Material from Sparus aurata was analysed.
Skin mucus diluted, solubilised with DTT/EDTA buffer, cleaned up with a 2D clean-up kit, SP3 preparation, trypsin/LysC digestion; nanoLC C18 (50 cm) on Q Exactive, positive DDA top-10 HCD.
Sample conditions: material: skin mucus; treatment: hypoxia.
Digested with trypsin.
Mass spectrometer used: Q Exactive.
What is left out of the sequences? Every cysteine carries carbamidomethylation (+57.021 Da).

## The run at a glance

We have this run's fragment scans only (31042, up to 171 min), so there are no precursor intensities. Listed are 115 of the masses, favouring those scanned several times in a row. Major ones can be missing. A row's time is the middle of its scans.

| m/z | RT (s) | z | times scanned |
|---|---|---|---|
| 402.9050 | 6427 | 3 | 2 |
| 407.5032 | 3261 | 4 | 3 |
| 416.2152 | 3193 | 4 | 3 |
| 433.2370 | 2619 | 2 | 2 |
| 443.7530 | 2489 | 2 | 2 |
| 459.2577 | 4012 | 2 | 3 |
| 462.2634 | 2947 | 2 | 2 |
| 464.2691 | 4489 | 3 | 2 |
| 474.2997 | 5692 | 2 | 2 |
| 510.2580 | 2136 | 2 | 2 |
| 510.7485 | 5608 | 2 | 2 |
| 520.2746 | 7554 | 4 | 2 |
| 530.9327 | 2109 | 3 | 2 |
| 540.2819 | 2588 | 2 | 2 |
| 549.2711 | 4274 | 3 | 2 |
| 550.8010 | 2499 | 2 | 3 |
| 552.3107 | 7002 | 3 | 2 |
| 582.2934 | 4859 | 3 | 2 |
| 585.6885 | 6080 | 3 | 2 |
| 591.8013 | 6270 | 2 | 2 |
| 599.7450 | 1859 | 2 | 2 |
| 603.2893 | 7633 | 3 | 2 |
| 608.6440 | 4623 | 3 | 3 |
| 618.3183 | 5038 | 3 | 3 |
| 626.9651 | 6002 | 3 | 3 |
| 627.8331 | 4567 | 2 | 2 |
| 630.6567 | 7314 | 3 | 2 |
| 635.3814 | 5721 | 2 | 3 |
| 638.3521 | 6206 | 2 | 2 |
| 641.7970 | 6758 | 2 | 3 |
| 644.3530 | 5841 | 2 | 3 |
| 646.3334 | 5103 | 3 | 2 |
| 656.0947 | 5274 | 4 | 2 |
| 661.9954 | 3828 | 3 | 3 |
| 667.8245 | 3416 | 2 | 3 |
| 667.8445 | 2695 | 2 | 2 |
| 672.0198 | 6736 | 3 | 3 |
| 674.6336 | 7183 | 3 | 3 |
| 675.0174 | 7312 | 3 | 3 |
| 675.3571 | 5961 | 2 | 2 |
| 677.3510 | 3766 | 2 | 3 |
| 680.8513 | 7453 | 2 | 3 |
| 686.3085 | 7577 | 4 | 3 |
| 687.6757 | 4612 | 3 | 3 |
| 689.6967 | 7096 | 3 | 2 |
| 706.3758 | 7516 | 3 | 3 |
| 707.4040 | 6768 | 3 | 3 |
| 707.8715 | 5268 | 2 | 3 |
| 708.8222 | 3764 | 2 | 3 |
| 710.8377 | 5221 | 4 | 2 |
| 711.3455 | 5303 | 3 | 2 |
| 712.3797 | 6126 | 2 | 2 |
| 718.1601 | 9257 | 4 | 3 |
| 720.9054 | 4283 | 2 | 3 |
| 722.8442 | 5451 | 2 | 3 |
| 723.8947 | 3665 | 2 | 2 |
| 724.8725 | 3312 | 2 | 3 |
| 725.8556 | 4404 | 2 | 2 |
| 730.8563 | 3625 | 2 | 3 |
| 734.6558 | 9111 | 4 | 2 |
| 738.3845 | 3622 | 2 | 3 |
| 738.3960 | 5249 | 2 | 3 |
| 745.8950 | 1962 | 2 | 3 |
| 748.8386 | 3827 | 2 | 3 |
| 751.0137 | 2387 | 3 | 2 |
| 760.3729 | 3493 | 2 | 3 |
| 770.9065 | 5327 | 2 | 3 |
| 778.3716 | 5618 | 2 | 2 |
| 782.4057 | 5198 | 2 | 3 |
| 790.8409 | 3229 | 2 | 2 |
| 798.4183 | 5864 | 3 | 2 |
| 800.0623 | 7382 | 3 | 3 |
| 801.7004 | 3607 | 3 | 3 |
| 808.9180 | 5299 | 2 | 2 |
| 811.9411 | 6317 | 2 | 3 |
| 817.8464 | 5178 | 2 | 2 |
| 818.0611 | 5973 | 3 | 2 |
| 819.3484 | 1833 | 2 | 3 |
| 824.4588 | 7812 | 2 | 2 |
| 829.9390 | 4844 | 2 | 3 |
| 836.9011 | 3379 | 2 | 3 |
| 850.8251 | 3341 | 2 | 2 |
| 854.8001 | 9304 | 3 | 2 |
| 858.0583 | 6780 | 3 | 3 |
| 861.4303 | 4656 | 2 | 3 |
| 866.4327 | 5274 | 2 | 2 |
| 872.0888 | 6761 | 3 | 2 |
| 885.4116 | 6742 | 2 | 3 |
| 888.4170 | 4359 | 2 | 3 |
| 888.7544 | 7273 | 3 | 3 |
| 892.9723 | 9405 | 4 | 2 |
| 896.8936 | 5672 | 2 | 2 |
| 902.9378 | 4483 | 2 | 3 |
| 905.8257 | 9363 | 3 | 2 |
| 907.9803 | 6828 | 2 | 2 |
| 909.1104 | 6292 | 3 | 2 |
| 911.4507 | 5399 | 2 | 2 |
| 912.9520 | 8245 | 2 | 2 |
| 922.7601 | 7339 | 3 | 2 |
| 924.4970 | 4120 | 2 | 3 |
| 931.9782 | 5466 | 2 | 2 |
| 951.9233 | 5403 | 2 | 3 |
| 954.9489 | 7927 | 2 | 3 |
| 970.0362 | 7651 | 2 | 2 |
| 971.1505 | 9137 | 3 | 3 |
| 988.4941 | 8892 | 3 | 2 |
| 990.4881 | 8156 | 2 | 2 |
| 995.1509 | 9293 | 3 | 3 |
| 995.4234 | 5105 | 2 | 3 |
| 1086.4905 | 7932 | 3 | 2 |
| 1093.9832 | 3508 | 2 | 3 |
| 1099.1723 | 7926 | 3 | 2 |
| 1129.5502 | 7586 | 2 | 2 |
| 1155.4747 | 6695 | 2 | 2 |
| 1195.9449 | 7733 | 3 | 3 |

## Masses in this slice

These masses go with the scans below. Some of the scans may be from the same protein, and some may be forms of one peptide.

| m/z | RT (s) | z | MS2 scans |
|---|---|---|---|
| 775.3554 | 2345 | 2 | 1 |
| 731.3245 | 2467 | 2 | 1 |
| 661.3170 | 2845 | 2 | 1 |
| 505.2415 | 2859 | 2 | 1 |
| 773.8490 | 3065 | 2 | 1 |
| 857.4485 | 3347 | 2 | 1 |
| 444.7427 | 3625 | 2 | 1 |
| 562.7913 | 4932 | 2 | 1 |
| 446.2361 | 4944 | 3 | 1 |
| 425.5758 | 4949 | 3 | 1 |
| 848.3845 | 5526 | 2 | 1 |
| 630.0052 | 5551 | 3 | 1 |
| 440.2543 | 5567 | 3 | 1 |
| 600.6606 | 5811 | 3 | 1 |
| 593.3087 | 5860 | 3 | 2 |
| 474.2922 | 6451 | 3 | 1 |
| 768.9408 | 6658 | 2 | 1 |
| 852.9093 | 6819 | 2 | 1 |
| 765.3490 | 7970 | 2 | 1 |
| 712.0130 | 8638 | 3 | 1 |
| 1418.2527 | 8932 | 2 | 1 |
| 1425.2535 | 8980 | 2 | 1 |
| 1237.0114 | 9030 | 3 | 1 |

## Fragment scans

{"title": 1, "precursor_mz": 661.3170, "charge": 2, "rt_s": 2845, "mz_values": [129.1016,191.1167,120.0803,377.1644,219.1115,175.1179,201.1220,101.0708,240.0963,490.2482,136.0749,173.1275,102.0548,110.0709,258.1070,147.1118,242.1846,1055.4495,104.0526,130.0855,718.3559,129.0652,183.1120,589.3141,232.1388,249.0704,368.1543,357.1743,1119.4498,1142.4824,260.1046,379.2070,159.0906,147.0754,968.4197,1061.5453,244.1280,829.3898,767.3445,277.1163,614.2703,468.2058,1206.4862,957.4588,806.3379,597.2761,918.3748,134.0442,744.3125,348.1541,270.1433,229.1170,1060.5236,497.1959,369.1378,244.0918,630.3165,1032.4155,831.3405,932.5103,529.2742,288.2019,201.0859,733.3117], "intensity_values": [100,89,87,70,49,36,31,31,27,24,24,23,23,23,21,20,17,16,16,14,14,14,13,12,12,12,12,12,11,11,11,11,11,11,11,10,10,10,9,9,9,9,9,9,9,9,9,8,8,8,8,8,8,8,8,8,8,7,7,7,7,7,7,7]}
Top hit: AFEQQEVIKDD [confident, 99%]
Ion assignments: a2 = 191.1167; imm(F) = 120.0803; y3 = 377.1644; b2 = 219.1115; imm(Q) = 101.0708; y4 = 490.2482; imm(E) = 102.0548; y6 = 718.3559; y5 = 589.3141; y2 = 249.0704; int(QEV) = 357.1743; y7-NH3 = 829.3898; y1 = 134.0442; b3 = 348.1541; b6 = 733.3117

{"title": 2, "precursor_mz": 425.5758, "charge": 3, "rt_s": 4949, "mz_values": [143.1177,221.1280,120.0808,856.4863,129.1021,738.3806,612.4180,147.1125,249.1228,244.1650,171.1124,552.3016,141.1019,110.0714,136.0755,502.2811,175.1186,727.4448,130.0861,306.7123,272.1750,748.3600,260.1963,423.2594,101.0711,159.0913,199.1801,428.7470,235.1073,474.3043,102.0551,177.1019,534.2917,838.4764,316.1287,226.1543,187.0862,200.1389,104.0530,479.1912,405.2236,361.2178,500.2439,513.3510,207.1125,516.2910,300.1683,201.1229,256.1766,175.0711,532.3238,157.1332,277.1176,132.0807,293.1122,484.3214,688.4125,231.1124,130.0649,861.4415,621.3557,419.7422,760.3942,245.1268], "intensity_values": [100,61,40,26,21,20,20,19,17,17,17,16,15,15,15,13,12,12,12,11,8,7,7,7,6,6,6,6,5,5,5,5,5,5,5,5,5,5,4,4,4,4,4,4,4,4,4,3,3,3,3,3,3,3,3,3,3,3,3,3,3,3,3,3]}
Top hit: GITFEDVRIPK [confident, 99%]
Ion assignments: a2 = 143.1177; int(TF-CO) = 221.1280; imm(F) = 120.0808; y7 = 856.4863; y1-H2O = 129.1021; y5 = 612.4180; y1 = 147.1125; int(TF) = 249.1228; y2 = 244.1650; b2 = 171.1124; y8^2 = 502.2811; y6 = 727.4448; y1-NH3 = 130.0861; y5^2 = 306.7123; y7^2 = 428.7470; imm(E) = 102.0551; y7-H2O = 838.4764; y2-H2O = 226.1543; int(EDVR) = 500.2439; y4 = 513.3510; int(VR) = 256.1766; int(FE) = 277.1176; int(TF-H2O) = 231.1124; y7-H2O^2 = 419.7422

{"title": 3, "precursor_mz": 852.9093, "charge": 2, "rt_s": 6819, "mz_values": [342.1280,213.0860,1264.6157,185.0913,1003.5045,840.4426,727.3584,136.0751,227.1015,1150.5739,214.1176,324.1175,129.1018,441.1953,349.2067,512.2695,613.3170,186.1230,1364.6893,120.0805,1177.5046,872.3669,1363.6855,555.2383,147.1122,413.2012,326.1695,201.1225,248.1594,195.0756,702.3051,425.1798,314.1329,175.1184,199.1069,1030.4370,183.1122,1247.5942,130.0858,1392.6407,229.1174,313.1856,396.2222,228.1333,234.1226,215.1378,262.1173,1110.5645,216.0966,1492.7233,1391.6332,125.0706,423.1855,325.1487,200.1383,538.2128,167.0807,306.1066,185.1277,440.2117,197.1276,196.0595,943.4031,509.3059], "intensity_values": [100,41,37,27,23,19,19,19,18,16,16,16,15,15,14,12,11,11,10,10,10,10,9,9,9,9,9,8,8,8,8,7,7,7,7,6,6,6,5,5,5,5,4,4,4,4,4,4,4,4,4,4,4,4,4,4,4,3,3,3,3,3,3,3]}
Top hit: DPEVNFYLNTYTTK [confident, 99%]
Ion assignments: b3 = 342.1280; b2 = 213.0860; y10 = 1264.6157; a2 = 185.0913; y8 = 1003.5045; y7 = 840.4426; y6 = 727.3584; imm(Y) = 136.0751; int(PE) = 227.1015; y9 = 1150.5739; int(VN) = 214.1176; b3-H2O = 324.1175; y1-H2O = 129.1018; b4 = 441.1953; y3 = 349.2067; y4 = 512.2695; y5 = 613.3170; int(VN-CO) = 186.1230; y11 isotope = 1364.6893; imm(F) = 120.0805; y11 = 1363.6855; b5 = 555.2383; y1 = 147.1122; a4 = 413.2012; int(PEV) = 326.1695; int(EV-CO) = 201.1225; y2 = 248.1594; b2-H2O = 195.0756; b6 = 702.3051; int(NFY) = 425.1798; a3 = 314.1329; int(PE-CO) = 199.1069; y10-NH3 = 1247.5942; y1-NH3 = 130.0858; int(EV) = 229.1174; int(LN) = 228.1333; int(NF-CO) = 234.1226; int(NF) = 262.1173; int(NT) = 216.0966; y12 = 1492.7233; b4-H2O = 423.1855; int(LN-CO) = 200.1383; b5-NH3 = 538.2128; int(PEVN) = 440.2117

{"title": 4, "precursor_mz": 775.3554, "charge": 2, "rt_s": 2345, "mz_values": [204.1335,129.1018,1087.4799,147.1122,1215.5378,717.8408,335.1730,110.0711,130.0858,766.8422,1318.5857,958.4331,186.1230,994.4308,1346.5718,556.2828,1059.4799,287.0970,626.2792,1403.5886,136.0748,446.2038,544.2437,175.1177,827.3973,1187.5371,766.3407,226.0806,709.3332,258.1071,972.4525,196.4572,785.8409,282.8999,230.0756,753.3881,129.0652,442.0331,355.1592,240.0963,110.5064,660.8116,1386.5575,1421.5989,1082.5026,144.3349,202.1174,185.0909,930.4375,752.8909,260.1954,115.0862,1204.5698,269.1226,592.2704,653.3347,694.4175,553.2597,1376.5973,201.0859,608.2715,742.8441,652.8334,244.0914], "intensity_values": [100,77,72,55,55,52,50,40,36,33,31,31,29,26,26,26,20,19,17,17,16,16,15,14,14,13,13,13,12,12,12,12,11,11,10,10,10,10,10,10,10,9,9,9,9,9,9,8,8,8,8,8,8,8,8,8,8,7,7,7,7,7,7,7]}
Top hit: DNGIRPSSMEQMGK [confident, 99%]
Ion assignments: y2 = 204.1335; y1-H2O = 129.1018; b10 = 1087.4799; y1 = 147.1122; b11 = 1215.5378; y13^2 = 717.8408; y3 = 335.1730; y1-NH3 = 130.0858; precursor-NH3^2 = 766.8422; a12 = 1318.5857; b9 = 958.4331; y2-H2O = 186.1230; y9 = 994.4308; b12 = 1346.5718; b5 = 556.2828; a10 = 1059.4799; b3 = 287.0970; b13 = 1403.5886; y4-NH3 = 446.2038; b10^2 = 544.2437; b8 = 827.3973; a11 = 1187.5371; precursor-H2O^2 = 766.3407; y13-NH3^2 = 709.3332; int(EQ) = 258.1071; b2 = 230.0756; int(EQ-H2O) = 240.0963; b13-NH3 = 1386.5575; int(PS) = 185.0909; a9 = 930.4375; y5 = 592.2704; b6 = 653.3347; b11^2 = 608.2715

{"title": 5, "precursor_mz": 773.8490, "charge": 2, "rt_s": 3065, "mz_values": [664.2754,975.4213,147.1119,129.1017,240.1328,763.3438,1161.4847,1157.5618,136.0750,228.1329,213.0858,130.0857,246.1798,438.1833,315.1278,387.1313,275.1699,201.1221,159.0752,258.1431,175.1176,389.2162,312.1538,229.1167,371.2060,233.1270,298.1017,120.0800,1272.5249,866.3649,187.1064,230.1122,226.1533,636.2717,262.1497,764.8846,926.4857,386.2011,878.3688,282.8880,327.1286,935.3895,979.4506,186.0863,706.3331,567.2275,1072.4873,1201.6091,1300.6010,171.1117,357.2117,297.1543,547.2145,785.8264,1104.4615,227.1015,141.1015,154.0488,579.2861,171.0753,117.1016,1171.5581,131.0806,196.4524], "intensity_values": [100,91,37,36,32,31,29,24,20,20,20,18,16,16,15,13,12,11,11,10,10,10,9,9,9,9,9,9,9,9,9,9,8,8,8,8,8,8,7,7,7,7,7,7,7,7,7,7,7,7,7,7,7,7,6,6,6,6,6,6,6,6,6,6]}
Top hit: ASVQGEPDVPECMK [confident, 99%]
Ion assignments: y5 = 664.2754; y8 = 975.4213; y1 = 147.1119; y1-H2O = 129.1017; b3-H2O = 240.1328; y6 = 763.3438; y10 = 1161.4847; int(VQ) = 228.1329; int(PD) = 213.0858; y1-NH3 = 130.0857; y3 = 438.1833; int(QGE) = 315.1278; int(PEC) = 387.1313; b2 = 159.0752; b3 = 258.1431; int(PDV) = 312.1538; y11-NH3 = 1272.5249; int(SV) = 187.1064; y11-H2O^2 = 636.2717; b4 = 386.2011; y7 = 878.3688; int(QG) = 186.0863; y4 = 567.2275; y9 = 1104.4615; int(EP) = 227.1015; a2 = 131.0806
Looks chimeric with: KPYPDDENLVEVK/2 at m/z 773.39, with b2 = 226.1533; y2 = 246.1798; b3 = 389.2162; b9 = 1072.4873; y10 = 1157.5618; b10 = 1171.5581; b11 = 1300.6010

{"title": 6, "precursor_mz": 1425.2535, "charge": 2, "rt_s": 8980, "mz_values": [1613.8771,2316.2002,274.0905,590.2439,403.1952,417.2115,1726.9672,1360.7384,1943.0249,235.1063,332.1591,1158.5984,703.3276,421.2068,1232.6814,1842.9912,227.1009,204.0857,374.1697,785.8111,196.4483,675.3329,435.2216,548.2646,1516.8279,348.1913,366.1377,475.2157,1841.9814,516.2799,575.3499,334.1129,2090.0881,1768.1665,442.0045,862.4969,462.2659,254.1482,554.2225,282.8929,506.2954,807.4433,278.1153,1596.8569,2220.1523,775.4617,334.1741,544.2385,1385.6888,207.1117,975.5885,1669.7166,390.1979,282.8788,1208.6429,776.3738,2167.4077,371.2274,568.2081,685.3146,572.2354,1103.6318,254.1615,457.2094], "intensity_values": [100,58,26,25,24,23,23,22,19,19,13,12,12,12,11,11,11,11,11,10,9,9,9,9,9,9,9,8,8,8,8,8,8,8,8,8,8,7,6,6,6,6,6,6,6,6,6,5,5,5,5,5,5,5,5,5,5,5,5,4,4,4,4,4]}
Top hit: YALSVPEFTDLPGVQEQLSTVLSTVR [confident, 99%]
Ion assignments: y15 = 1613.8771; y21 = 2316.2002; int(PEFTD) = 590.2439; b4-H2O = 417.2115; y16 = 1726.9672; y12 = 1360.7384; y18 = 1943.0249; b2 = 235.1063; y21^2 = 1158.5984; int(PEFTDL) = 703.3276; y11 = 1232.6814; y17 isotope = 1842.9912; int(PE) = 227.1009; int(PEF) = 374.1697; b4 = 435.2216; y14 = 1516.8279; b3 = 348.1913; int(PEFT) = 475.2157; y17 = 1841.9814; b5-H2O = 516.2799; y5 = 575.3499; y19 = 2090.0881; y8 = 862.4969; y4 = 462.2659; int(PGV) = 254.1482; y15^2 = 807.4433; y15-NH3 = 1596.8569; y7 = 775.4617; a2 = 207.1117; y9 = 975.5885; int(ALSV) = 371.2274; y10 = 1103.6318

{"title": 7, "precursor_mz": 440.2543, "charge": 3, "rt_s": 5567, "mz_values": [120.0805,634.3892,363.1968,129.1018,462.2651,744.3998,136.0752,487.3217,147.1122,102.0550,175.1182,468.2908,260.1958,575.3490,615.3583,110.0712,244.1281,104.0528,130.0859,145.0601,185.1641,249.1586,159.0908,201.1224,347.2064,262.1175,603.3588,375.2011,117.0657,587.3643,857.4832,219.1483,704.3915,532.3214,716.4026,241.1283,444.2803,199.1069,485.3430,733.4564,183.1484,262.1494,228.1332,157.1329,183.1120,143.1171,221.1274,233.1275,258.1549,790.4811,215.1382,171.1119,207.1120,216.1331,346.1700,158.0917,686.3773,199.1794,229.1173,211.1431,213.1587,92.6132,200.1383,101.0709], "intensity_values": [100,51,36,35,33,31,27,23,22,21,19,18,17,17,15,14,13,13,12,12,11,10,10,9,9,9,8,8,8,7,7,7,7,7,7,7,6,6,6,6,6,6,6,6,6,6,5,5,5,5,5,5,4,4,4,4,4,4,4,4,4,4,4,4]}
Top hit: TRPLFELVTSR [confident, 99%]
Ion assignments: imm(F) = 120.0805; y3 = 363.1968; y4 = 462.2651; b6 = 744.3998; imm(E) = 102.0550; y1 = 175.1182; b4 = 468.2908; y5 = 575.3490; b5 = 615.3583; a5 = 587.3643; b7 = 857.4832; y6 = 704.3915; a6 = 716.4026; b2-NH3 = 241.1283; y2 = 262.1494; b2 = 258.1549; y3-NH3 = 346.1700; y1-NH3 = 158.0917; y6-H2O = 686.3773

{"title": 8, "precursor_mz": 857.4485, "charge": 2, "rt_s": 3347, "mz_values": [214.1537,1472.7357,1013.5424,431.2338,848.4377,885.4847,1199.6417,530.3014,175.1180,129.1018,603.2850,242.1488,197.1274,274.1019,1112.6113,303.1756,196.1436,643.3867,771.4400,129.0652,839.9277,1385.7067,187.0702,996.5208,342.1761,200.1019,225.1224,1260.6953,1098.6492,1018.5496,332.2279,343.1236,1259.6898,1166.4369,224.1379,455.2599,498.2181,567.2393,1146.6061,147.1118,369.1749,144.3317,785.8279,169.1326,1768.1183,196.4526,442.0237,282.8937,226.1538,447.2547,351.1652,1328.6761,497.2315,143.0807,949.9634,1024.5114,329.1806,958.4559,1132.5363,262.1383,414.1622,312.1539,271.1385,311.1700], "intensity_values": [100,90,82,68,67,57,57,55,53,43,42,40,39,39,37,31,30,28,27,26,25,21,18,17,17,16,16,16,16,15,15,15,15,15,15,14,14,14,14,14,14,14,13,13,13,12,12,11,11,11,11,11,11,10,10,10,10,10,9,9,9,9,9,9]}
Top hit: QISGESVQNQLVQQR [confident, 99%]
Ion assignments: a2 = 214.1537; y13 = 1472.7357; y8 = 1013.5424; y3 = 431.2338; precursor-H2O^2 = 848.4377; y7 = 885.4847; y10 = 1199.6417; y4 = 530.3014; y1 = 175.1180; b2 = 242.1488; int(SGE) = 274.1019; y9 = 1112.6113; y2 = 303.1756; y5 = 643.3867; y6 = 771.4400; y12 = 1385.7067; int(GE) = 187.0702; y8-NH3 = 996.5208; int(VQN) = 342.1761; b2-NH3 = 225.1224; b2-H2O = 224.1379; int(NQLV) = 455.2599; b5-NH3 = 498.2181; b4-NH3 = 369.1749; y11 = 1328.6761; b5-H2O = 497.2315; b3 = 329.1806; b3-NH3 = 312.1539; b3-H2O = 311.1700

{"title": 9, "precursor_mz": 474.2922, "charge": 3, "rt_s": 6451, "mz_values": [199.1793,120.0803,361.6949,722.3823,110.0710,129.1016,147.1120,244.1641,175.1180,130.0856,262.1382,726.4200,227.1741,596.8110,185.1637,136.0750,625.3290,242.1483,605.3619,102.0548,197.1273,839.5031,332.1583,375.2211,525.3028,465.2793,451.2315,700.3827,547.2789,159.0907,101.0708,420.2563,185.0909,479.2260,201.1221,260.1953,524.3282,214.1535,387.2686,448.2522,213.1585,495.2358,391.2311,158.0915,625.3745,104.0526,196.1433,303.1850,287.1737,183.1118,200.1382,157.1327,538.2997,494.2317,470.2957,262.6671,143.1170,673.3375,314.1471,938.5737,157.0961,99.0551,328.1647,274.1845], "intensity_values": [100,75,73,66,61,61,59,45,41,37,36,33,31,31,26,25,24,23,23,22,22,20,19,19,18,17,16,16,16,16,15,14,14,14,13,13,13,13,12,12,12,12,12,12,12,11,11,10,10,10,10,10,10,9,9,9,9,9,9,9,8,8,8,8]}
Top hit: QLLQVLTTHIVR [confident, 99%]
Ion assignments: imm(H) = 110.0710; y1 = 175.1180; y6 = 726.4200; b2 = 242.1483; y7 = 839.5031; y9-NH3^2 = 525.3028; b4-H2O = 465.2793; a1 = 101.0708; y7^2 = 420.2563; y4 = 524.3282; a2 = 214.1535; y3 = 387.2686; y1-NH3 = 158.0915; y5 = 625.3745; y4^2 = 262.6671; y8 = 938.5737; y2 = 274.1845

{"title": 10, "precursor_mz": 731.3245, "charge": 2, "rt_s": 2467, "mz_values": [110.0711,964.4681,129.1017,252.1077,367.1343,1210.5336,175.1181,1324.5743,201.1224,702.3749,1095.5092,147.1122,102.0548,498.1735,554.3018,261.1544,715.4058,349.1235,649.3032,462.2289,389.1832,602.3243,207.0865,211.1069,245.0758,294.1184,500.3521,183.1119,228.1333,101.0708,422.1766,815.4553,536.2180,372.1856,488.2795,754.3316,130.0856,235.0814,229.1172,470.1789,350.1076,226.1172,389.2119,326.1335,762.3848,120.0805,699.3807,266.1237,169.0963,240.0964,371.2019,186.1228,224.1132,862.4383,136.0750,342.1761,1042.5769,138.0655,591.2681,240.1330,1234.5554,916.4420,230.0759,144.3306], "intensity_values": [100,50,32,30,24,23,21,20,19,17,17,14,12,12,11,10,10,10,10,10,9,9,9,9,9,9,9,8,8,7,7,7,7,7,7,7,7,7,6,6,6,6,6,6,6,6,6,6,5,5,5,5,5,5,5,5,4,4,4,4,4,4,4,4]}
Top hit: HNDMPIYEASER [confident, 99%]
Ion assignments: imm(H) = 110.0711; y8 = 964.4681; b2 = 252.1077; b3 = 367.1343; y10 = 1210.5336; y1 = 175.1181; y11 = 1324.5743; y9 = 1095.5092; imm(E) = 102.0548; b4 = 498.1735; b3-H2O = 349.1235; y4 = 462.2289; y6 = 754.3316; b2-NH3 = 235.0814; a4 = 470.1789; b3-NH3 = 350.1076; a2 = 224.1132; imm(Y) = 136.0750; y5 = 591.2681; int(ND) = 230.0759

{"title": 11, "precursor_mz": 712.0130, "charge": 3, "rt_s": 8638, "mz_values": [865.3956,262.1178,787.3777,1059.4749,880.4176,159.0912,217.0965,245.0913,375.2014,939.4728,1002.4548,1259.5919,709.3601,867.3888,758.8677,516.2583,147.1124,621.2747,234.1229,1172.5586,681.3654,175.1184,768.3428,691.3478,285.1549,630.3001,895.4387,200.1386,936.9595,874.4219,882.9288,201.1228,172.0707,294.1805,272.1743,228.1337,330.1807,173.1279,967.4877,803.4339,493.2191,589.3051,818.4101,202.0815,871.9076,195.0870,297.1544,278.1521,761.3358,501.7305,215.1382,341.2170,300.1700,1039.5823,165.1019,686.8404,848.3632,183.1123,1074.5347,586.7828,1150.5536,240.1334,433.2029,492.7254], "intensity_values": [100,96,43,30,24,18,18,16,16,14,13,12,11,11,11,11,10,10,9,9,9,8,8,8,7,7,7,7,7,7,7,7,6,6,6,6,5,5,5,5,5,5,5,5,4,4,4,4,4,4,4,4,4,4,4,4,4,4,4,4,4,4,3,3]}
Top hit: FNLWGGSLSLGHPFGATGCR [confident, 99%]
Ion assignments: y8 = 865.3956; b2 = 262.1178; y16^2 = 787.3777; y10 = 1059.4749; y17^2 = 880.4176; imm(W) = 159.0912; b2-NH3 = 245.0913; b3 = 375.2014; y9 = 1002.4548; y12 = 1259.5919; y15^2 = 758.8677; y6 = 621.2747; a2 = 234.1229; y11 = 1172.5586; y1 = 175.1184; y7 = 768.3428; y12^2 = 630.3001; int(NL-CO) = 200.1386; y18^2 = 936.9595; int(SL) = 201.1228; int(LW-CO) = 272.1743; int(NL) = 228.1337; int(SL-CO) = 173.1279; y4 = 493.2191; int(GGS) = 202.0815; y17-NH3^2 = 871.9076; int(GH) = 195.0870; y9^2 = 501.7305; int(LW) = 300.1700; y13^2 = 686.8404; y8-NH3 = 848.3632; int(SL-H2O) = 183.1123; y11^2 = 586.7828; y8^2 = 433.2029; y9-H2O^2 = 492.7254

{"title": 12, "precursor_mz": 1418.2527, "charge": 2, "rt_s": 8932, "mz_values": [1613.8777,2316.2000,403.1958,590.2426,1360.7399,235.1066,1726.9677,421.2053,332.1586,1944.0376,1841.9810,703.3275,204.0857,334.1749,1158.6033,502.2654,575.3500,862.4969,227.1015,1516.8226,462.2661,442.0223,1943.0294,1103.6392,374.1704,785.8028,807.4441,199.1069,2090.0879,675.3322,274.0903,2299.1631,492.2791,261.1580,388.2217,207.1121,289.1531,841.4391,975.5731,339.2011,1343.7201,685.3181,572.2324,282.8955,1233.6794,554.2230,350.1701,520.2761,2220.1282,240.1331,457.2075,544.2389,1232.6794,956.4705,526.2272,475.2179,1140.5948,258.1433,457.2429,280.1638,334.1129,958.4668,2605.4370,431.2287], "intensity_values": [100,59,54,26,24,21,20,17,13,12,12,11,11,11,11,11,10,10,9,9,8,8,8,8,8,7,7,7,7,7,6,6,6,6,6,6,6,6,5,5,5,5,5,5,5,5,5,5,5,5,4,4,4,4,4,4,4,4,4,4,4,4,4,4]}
Top hit: YAVSVPEFTDLPGVQEQLSTVLSTVR [probable, 90%]
Ion assignments: y15 = 1613.8777; y21 = 2316.2000; b4-H2O = 403.1958; int(PEFTD) = 590.2426; y12 = 1360.7399; b2 = 235.1066; y16 = 1726.9677; b4 = 421.2053; y18 isotope = 1944.0376; y17 = 1841.9810; int(PEFTDL) = 703.3275; b3 = 334.1749; y21^2 = 1158.6033; b5-H2O = 502.2654; y5 = 575.3500; y8 = 862.4969; int(PE) = 227.1015; y14 = 1516.8226; y4 = 462.2661; y18 = 1943.0294; y10 = 1103.6392; int(PEF) = 374.1704; y15^2 = 807.4441; int(PE-CO) = 199.1069; y19 = 2090.0879; y21-NH3 = 2299.1631; a5 = 492.2791; a2 = 207.1121; y9 = 975.5731; y12-NH3 = 1343.7201; y11 isotope = 1233.6794; b5 = 520.2761; int(AVS-H2O) = 240.1331; y11 = 1232.6794; int(PEFT) = 475.2179; int(AVS) = 258.1433

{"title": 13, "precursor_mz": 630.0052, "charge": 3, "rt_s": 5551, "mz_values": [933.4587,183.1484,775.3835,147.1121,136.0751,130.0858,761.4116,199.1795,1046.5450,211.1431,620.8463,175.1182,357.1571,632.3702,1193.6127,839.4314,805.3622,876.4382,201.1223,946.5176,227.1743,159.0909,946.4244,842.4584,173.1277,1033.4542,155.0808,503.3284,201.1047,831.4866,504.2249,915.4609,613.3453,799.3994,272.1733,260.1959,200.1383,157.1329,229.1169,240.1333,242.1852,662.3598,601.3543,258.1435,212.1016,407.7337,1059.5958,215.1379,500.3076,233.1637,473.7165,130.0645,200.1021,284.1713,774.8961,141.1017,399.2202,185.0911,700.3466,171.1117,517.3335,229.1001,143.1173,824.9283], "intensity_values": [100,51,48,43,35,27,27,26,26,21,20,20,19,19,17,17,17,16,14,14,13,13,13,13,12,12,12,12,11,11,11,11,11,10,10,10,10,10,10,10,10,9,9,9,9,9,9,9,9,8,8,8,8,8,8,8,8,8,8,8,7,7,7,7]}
Top hit: PLKPMQFLGDEETVRK [confident, 99%]
Ion assignments: y8 = 933.4587; a2 = 183.1484; y13^2 = 775.3835; y1 = 147.1121; y1-NH3 = 130.0858; y6 = 761.4116; y9 = 1046.5450; b2 = 211.1431; int(PMQ) = 357.1571; y5 = 632.3702; y10 = 1193.6127; y14^2 = 839.4314; y7 = 876.4382; int(TV) = 201.1223; b7 = 842.4584; int(TV-CO) = 173.1277; y4 = 503.3284; int(PM-CO) = 201.1047; int(PMQF) = 504.2249; int(LK) = 242.1852; b5^2 = 284.1713; int(LG) = 171.1117; int(PM) = 229.1001; int(LG-CO) = 143.1173

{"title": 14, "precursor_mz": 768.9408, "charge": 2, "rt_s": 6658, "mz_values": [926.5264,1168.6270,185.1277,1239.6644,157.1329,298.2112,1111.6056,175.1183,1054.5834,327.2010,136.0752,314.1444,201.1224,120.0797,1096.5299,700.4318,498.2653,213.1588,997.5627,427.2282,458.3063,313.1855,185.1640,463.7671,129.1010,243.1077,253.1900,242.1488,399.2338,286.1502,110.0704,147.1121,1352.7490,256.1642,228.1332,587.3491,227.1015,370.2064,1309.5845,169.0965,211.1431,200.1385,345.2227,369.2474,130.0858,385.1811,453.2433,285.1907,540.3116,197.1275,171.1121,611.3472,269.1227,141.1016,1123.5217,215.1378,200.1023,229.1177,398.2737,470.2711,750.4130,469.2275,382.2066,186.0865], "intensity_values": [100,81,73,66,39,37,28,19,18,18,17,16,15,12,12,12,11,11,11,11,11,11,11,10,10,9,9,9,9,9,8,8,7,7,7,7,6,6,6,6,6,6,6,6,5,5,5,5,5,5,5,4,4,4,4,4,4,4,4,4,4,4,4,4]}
Top hit: ALIAGGGAPEIELAVR [confident, 99%]
Ion assignments: y8 = 926.5264; y12 = 1168.6270; b2 = 185.1277; y13 = 1239.6644; a2 = 157.1329; b3 = 298.2112; y11 = 1111.6056; y1 = 175.1183; y10 = 1054.5834; y6 = 700.4318; y9 = 997.5627; y4 = 458.3063; y8^2 = 463.7671; int(AGGG) = 243.1077; int(IAG) = 242.1488; y14 = 1352.7490; y5 = 587.3491; int(PE) = 227.1015; int(AP) = 169.0965; y3 = 345.2227; b4 = 369.2474; b7 = 540.3116; int(AV) = 171.1121; b8 = 611.3472; int(AP-CO) = 141.1016; int(PEIE) = 469.2275; int(AGG) = 186.0865

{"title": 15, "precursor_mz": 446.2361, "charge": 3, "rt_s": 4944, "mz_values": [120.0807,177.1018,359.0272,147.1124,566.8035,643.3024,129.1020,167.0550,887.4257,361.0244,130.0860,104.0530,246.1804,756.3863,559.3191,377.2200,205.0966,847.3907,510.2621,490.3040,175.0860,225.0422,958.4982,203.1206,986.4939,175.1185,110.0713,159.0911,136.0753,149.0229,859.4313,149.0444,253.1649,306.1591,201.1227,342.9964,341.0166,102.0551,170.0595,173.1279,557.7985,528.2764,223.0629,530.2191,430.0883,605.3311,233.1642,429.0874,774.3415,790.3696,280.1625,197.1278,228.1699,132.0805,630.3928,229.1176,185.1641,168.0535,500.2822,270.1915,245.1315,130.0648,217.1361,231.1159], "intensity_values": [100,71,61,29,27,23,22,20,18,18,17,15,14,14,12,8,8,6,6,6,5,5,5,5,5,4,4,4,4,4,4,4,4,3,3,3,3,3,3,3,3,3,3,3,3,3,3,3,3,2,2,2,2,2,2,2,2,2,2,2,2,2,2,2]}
Top hit: GFLREEDIMVK [confident, 99%]
Ion assignments: imm(F) = 120.0807; a2 = 177.1018; y1 = 147.1124; y9^2 = 566.8035; y1-H2O = 129.1020; y1-NH3 = 130.0860; imm(M) = 104.0530; y2 = 246.1804; y3 = 377.2200; b2 = 205.0966; b7 = 847.3907; y8^2 = 510.2621; y4 = 490.3040; int(MV-CO) = 203.1206; int(DI-CO) = 201.1227; imm(E) = 102.0551; y9-H2O^2 = 557.7985; int(LREE) = 528.2764; int(REED) = 530.2191; y5 = 605.3311; y2-H2O = 228.1699; int(DI) = 229.1176; int(LR) = 270.1915; int(IM) = 245.1315; int(IM-CO) = 217.1361; int(MV) = 231.1159

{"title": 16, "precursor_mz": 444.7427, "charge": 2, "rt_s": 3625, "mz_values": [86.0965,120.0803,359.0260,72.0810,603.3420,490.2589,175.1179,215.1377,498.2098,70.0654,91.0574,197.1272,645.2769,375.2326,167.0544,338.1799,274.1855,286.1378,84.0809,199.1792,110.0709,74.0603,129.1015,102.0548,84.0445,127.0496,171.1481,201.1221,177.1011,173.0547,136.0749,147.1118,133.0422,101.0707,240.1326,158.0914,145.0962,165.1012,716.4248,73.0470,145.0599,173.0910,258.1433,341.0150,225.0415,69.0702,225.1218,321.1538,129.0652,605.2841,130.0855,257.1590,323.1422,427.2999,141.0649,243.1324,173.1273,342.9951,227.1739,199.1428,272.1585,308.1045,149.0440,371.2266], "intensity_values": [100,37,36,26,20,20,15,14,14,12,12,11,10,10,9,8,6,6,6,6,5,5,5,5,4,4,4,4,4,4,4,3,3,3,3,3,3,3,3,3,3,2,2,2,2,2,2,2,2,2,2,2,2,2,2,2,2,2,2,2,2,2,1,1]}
Top hit: GDILDTVR [confident, 99%]
Ion assignments: imm(L/I) = 86.0965; imm(V) = 72.0810; y5 = 603.3420; y4 = 490.2589; y1 = 175.1179; y3 = 375.2326; y2 = 274.1855; b3 = 286.1378; int(IL-CO) = 199.1792; imm(T) = 74.0603; int(TV) = 201.1221; b2 = 173.0547; y1-NH3 = 158.0914; y6 = 716.4248; a2 = 145.0599; a3 = 258.1433; y2-NH3 = 257.1590; int(TV-CO) = 173.1273; int(IL) = 227.1739

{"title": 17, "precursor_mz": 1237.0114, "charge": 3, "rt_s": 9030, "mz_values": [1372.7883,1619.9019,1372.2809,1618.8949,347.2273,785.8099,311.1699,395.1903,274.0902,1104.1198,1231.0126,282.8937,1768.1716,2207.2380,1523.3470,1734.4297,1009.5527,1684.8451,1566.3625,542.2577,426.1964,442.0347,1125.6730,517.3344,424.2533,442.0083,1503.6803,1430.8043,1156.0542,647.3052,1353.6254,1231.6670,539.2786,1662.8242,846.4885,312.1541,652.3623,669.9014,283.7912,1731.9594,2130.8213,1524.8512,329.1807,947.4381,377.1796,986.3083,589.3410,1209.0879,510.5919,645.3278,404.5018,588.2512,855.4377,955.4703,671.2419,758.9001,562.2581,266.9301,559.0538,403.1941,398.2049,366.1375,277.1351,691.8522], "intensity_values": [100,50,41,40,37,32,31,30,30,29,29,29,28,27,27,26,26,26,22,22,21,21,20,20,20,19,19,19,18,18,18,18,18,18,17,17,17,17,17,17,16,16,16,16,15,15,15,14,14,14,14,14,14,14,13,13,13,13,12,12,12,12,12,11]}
Top hit: QISTFSSVDPNVILPLHQLPSLQAIYTLDAVISK isolated at M+1 [possible, 45%] or QISTFSSVDPN[+0.9840]VILPLHQLPSLQAIYTLDAVISK [possible, 40%] or something else [unlikely, 15%]
Either deamidation, or the instrument picked a heavier isotope.
Ion assignments (first sequence): y25^2 isotope = 1372.7883; y15 isotope = 1619.9019; y25^2 = 1372.2809; y15 = 1618.8949; y3 = 347.2273; b3-H2O = 311.1699; y20^2 = 1104.1198; y20 = 2207.2380; y9 = 1009.5527; y29^2 = 1566.3625; int(VDPN) = 426.1964; y5 = 517.3344; int(PNVI) = 424.2533; b6-NH3 = 647.3052; y8 = 846.4885; b3-NH3 = 312.1541; y12-H2O^2 = 652.3623; b3 = 329.1807; b9-H2O = 947.4381; int(PLHQL) = 589.3410

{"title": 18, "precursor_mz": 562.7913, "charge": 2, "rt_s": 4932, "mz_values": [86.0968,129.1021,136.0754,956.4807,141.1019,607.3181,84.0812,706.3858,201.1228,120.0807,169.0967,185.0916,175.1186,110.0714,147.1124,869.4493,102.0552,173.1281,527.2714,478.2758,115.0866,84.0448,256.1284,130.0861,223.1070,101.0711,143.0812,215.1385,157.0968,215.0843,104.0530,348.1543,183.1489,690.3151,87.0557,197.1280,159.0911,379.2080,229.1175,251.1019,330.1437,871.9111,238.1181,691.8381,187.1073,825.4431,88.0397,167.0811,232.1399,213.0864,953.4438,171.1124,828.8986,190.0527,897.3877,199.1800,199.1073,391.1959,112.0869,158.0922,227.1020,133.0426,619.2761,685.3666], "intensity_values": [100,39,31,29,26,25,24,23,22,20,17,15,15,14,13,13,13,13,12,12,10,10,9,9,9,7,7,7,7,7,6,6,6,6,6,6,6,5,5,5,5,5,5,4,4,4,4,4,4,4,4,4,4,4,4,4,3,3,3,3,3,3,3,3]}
Top hit: APSYVEVFGR [confident, 99%]
Ion assignments: imm(Y) = 136.0754; y8 = 956.4807; a2 = 141.1019; y5 = 607.3181; y6 = 706.3858; imm(F) = 120.0807; b2 = 169.0967; y1 = 175.1186; y7 = 869.4493; imm(E) = 102.0552; y9^2 = 527.2714; y4 = 478.2758; imm(E-H2O) = 84.0448; b3 = 256.1284; int(PSY) = 348.1543; y3 = 379.2080; int(PSY-H2O) = 330.1437; b3-H2O = 238.1181; y2 = 232.1399; imm(R-NH3) = 112.0869; y1-NH3 = 158.0922

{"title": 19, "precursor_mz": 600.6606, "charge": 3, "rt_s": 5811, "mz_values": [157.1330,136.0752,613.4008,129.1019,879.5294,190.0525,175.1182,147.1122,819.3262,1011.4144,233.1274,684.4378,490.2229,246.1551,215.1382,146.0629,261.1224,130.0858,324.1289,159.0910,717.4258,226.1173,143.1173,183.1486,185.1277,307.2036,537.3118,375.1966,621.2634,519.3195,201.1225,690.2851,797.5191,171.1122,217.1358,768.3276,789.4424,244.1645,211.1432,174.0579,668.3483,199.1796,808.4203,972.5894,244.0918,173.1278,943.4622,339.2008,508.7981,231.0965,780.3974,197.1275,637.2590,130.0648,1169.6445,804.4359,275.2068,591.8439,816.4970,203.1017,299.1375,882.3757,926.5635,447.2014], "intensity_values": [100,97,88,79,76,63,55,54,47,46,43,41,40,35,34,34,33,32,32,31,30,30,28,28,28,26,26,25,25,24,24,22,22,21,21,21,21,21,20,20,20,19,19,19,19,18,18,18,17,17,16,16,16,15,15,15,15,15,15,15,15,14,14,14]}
Top hit: ALPYWNEEIAPQIKK [confident, 99%]
Ion assignments: a2 = 157.1330; imm(Y) = 136.0752; y5 = 613.4008; y1-H2O = 129.1019; y1 = 147.1122; int(PYWNEE) = 819.3262; y6 = 684.4378; y1-NH3 = 130.0858; imm(W) = 159.0910; b2 = 185.1277; y5^2 = 307.2036; int(PYWNE) = 690.2851; y7 = 797.5191; y13^2 = 808.4203; int(PQI) = 339.2008; y10 = 1169.6445; y2 = 275.2068; y8 = 926.5635; int(PYW) = 447.2014

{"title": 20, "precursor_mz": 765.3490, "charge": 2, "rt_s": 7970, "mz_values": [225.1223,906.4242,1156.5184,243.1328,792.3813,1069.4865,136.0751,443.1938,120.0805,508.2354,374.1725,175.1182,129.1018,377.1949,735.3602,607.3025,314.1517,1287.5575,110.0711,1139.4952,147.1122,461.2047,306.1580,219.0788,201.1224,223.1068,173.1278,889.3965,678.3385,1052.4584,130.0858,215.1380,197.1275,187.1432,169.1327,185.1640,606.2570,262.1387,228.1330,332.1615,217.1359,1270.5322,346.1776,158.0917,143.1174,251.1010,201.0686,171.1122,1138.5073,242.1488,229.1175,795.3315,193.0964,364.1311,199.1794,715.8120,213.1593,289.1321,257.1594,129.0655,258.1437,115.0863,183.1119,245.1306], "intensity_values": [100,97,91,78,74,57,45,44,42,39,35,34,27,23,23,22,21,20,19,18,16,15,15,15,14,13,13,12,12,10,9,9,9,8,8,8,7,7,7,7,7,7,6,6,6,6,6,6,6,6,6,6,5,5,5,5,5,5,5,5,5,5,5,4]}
Top hit: none found

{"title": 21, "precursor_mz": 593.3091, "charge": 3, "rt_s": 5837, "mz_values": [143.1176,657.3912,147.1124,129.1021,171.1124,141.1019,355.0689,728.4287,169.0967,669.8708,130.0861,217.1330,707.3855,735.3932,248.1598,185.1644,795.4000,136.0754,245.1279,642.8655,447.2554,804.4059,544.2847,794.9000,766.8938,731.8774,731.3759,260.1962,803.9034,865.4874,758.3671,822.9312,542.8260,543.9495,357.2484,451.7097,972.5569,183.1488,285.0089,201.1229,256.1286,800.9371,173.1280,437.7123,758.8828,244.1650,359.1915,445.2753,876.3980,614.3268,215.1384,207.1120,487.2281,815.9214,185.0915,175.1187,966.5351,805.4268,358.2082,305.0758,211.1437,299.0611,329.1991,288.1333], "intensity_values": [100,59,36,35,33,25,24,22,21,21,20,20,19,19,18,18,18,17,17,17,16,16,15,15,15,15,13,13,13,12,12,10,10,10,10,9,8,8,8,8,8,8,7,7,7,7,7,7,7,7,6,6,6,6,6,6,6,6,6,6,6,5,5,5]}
Top hit: not identified

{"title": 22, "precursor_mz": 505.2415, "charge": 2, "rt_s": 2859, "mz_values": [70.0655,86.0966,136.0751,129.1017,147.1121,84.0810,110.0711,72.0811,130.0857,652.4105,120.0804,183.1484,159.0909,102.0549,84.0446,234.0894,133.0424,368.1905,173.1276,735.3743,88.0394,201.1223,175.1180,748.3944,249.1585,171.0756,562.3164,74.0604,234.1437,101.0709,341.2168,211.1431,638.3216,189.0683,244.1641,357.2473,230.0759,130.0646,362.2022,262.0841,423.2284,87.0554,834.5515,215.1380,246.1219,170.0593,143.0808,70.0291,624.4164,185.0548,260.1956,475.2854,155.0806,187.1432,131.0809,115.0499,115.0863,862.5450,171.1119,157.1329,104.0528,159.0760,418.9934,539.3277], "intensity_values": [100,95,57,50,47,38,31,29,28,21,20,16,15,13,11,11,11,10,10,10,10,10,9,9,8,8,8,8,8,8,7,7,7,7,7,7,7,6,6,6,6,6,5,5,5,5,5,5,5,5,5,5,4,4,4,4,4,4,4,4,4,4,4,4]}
Top hit: CTWSLGASK [confident, 99%]
Ion assignments: imm(L/I) = 86.0966; y1-H2O = 129.1017; y1 = 147.1121; imm(K-NH3) = 84.0810; y1-NH3 = 130.0857; imm(W) = 159.0909; a2 = 234.0894; a1 = 133.0424; y7 = 748.3944; y6 = 562.3164; imm(T) = 74.0604; y2 = 234.1437; y4 = 362.2022; b2 = 262.0841; y5 = 475.2854

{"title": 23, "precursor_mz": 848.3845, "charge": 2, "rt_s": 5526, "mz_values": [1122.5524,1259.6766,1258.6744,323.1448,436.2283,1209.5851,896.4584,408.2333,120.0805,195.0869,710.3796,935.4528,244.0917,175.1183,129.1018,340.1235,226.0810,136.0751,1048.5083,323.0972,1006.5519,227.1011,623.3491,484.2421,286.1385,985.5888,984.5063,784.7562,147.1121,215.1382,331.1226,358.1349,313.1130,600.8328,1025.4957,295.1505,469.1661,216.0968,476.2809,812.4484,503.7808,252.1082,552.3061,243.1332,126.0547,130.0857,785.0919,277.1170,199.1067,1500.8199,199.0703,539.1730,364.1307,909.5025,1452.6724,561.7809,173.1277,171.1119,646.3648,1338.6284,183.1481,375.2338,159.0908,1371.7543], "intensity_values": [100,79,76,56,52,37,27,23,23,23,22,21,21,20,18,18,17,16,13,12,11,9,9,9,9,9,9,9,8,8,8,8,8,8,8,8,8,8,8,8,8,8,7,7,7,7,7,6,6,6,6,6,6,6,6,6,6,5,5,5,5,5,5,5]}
Top hit: ENNESPEWSFTTVR [confident, 99%]
Ion assignments: y9 = 1122.5524; y10 = 1209.5851; y7 = 896.4584; imm(F) = 120.0805; y6 = 710.3796; b2 = 244.0917; y1 = 175.1183; b3-H2O = 340.1235; b2-H2O = 226.0810; y5 = 623.3491; int(NES) = 331.1226; b3 = 358.1349; int(NES-H2O) = 313.1130; y8 = 1025.4957; b4-H2O = 469.1661; a2 = 216.0968; y4 = 476.2809; y12 = 1452.6724; y9^2 = 561.7809; y11 = 1338.6284; y3 = 375.2338; imm(W) = 159.0908

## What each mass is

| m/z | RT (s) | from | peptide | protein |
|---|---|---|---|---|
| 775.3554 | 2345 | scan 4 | DNGIRPSSMEQMGK | HADHB |
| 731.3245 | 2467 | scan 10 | HNDMPIYEASER | UBR4 |
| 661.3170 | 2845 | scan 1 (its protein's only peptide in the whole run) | AFEQQEVIKDD | Chemokine interleukin-8-like domain-containing protein (A0A671Y6A8) (rests on one peptide) |
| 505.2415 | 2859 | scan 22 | CTWSLGASK | CBS |
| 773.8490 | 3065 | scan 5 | ASVQGEPDVPECMK | UBR4 |
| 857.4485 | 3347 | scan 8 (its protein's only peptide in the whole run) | QISGESVQNQLVQQR | VPS35L (rests on one peptide) |
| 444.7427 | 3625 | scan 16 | GDILDTVR | COL6A3 |
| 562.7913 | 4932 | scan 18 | APSYVEVFGR | UBR4 |
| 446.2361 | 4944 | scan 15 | GFLREEDIMVK | CBS |
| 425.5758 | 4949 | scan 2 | GITFEDVRIPK | ACADM |
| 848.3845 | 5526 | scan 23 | ENNESPEWSFTTVR | stk26 |
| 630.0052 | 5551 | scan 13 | PLKPMQFLGDEETVRK | Phosphoglycerate mutase (A0A671YQM0) |
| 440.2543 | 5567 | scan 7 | TRPLFELVTSR | C8B |
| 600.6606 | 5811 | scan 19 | ALPYWNEEIAPQIKK | Phosphoglycerate mutase (A0A671YQM0) |
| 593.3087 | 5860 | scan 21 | unknown | - |
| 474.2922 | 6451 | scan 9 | QLLQVLTTHIVR | UBR4 |
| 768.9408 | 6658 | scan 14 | ALIAGGGAPEIELAVR | CCT4 |
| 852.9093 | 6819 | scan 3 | DPEVNFYLNTYTTK | COL6A3 |
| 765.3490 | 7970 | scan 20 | unknown | - |
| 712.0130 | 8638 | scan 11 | FNLWGGSLSLGHPFGATGCR | HADHB |
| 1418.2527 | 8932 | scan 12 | YAVSVPEFTDLPGVQEQLSTVLSTVR | COL6A3 |
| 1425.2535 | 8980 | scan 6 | YALSVPEFTDLPGVQEQLSTVLSTVR | a variant or close relative of COL6A3 |
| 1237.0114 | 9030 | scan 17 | QISTFSSVDPNVILPLHQLPSLQAIYTLDAVISK isolated at M+1 (uncertain) | UBR4 |

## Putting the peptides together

- Scans 3, 6, 12 and 16: 4 peptides of Collagen type VI alpha 3 chain (COL6A3, A0A671VCD1) or of its close relatives.
- Scans 4 and 11: 2 peptides of Trifunctional enzyme subunit beta, mitochondrial (HADHB, A0A671VLM2). These scans cover residues 287-300 and 426-445 of its 483 residues.
- Scans 5, 9, 10, 17 and 18: 5 peptides of Ubiquitin protein ligase E3 component n-recognin 4 (UBR4, A0A671TLH6). These scans cover residues 747-760, 1069-1102, 1456-1467, 2323-2332 and 5039-5050 of its 5093 residues.
- Scans 13 and 19: 2 peptides of Phosphoglycerate mutase (LOC115596456, A0A671YQM0). These scans cover residues 163-177 and 226-241 of its 254 residues.
- Scans 15 and 22: 2 peptides of Cystathionine beta-synthase (CBS, A0A671XCX4). These scans cover residues 76-84 and 419-429 of its 597 residues.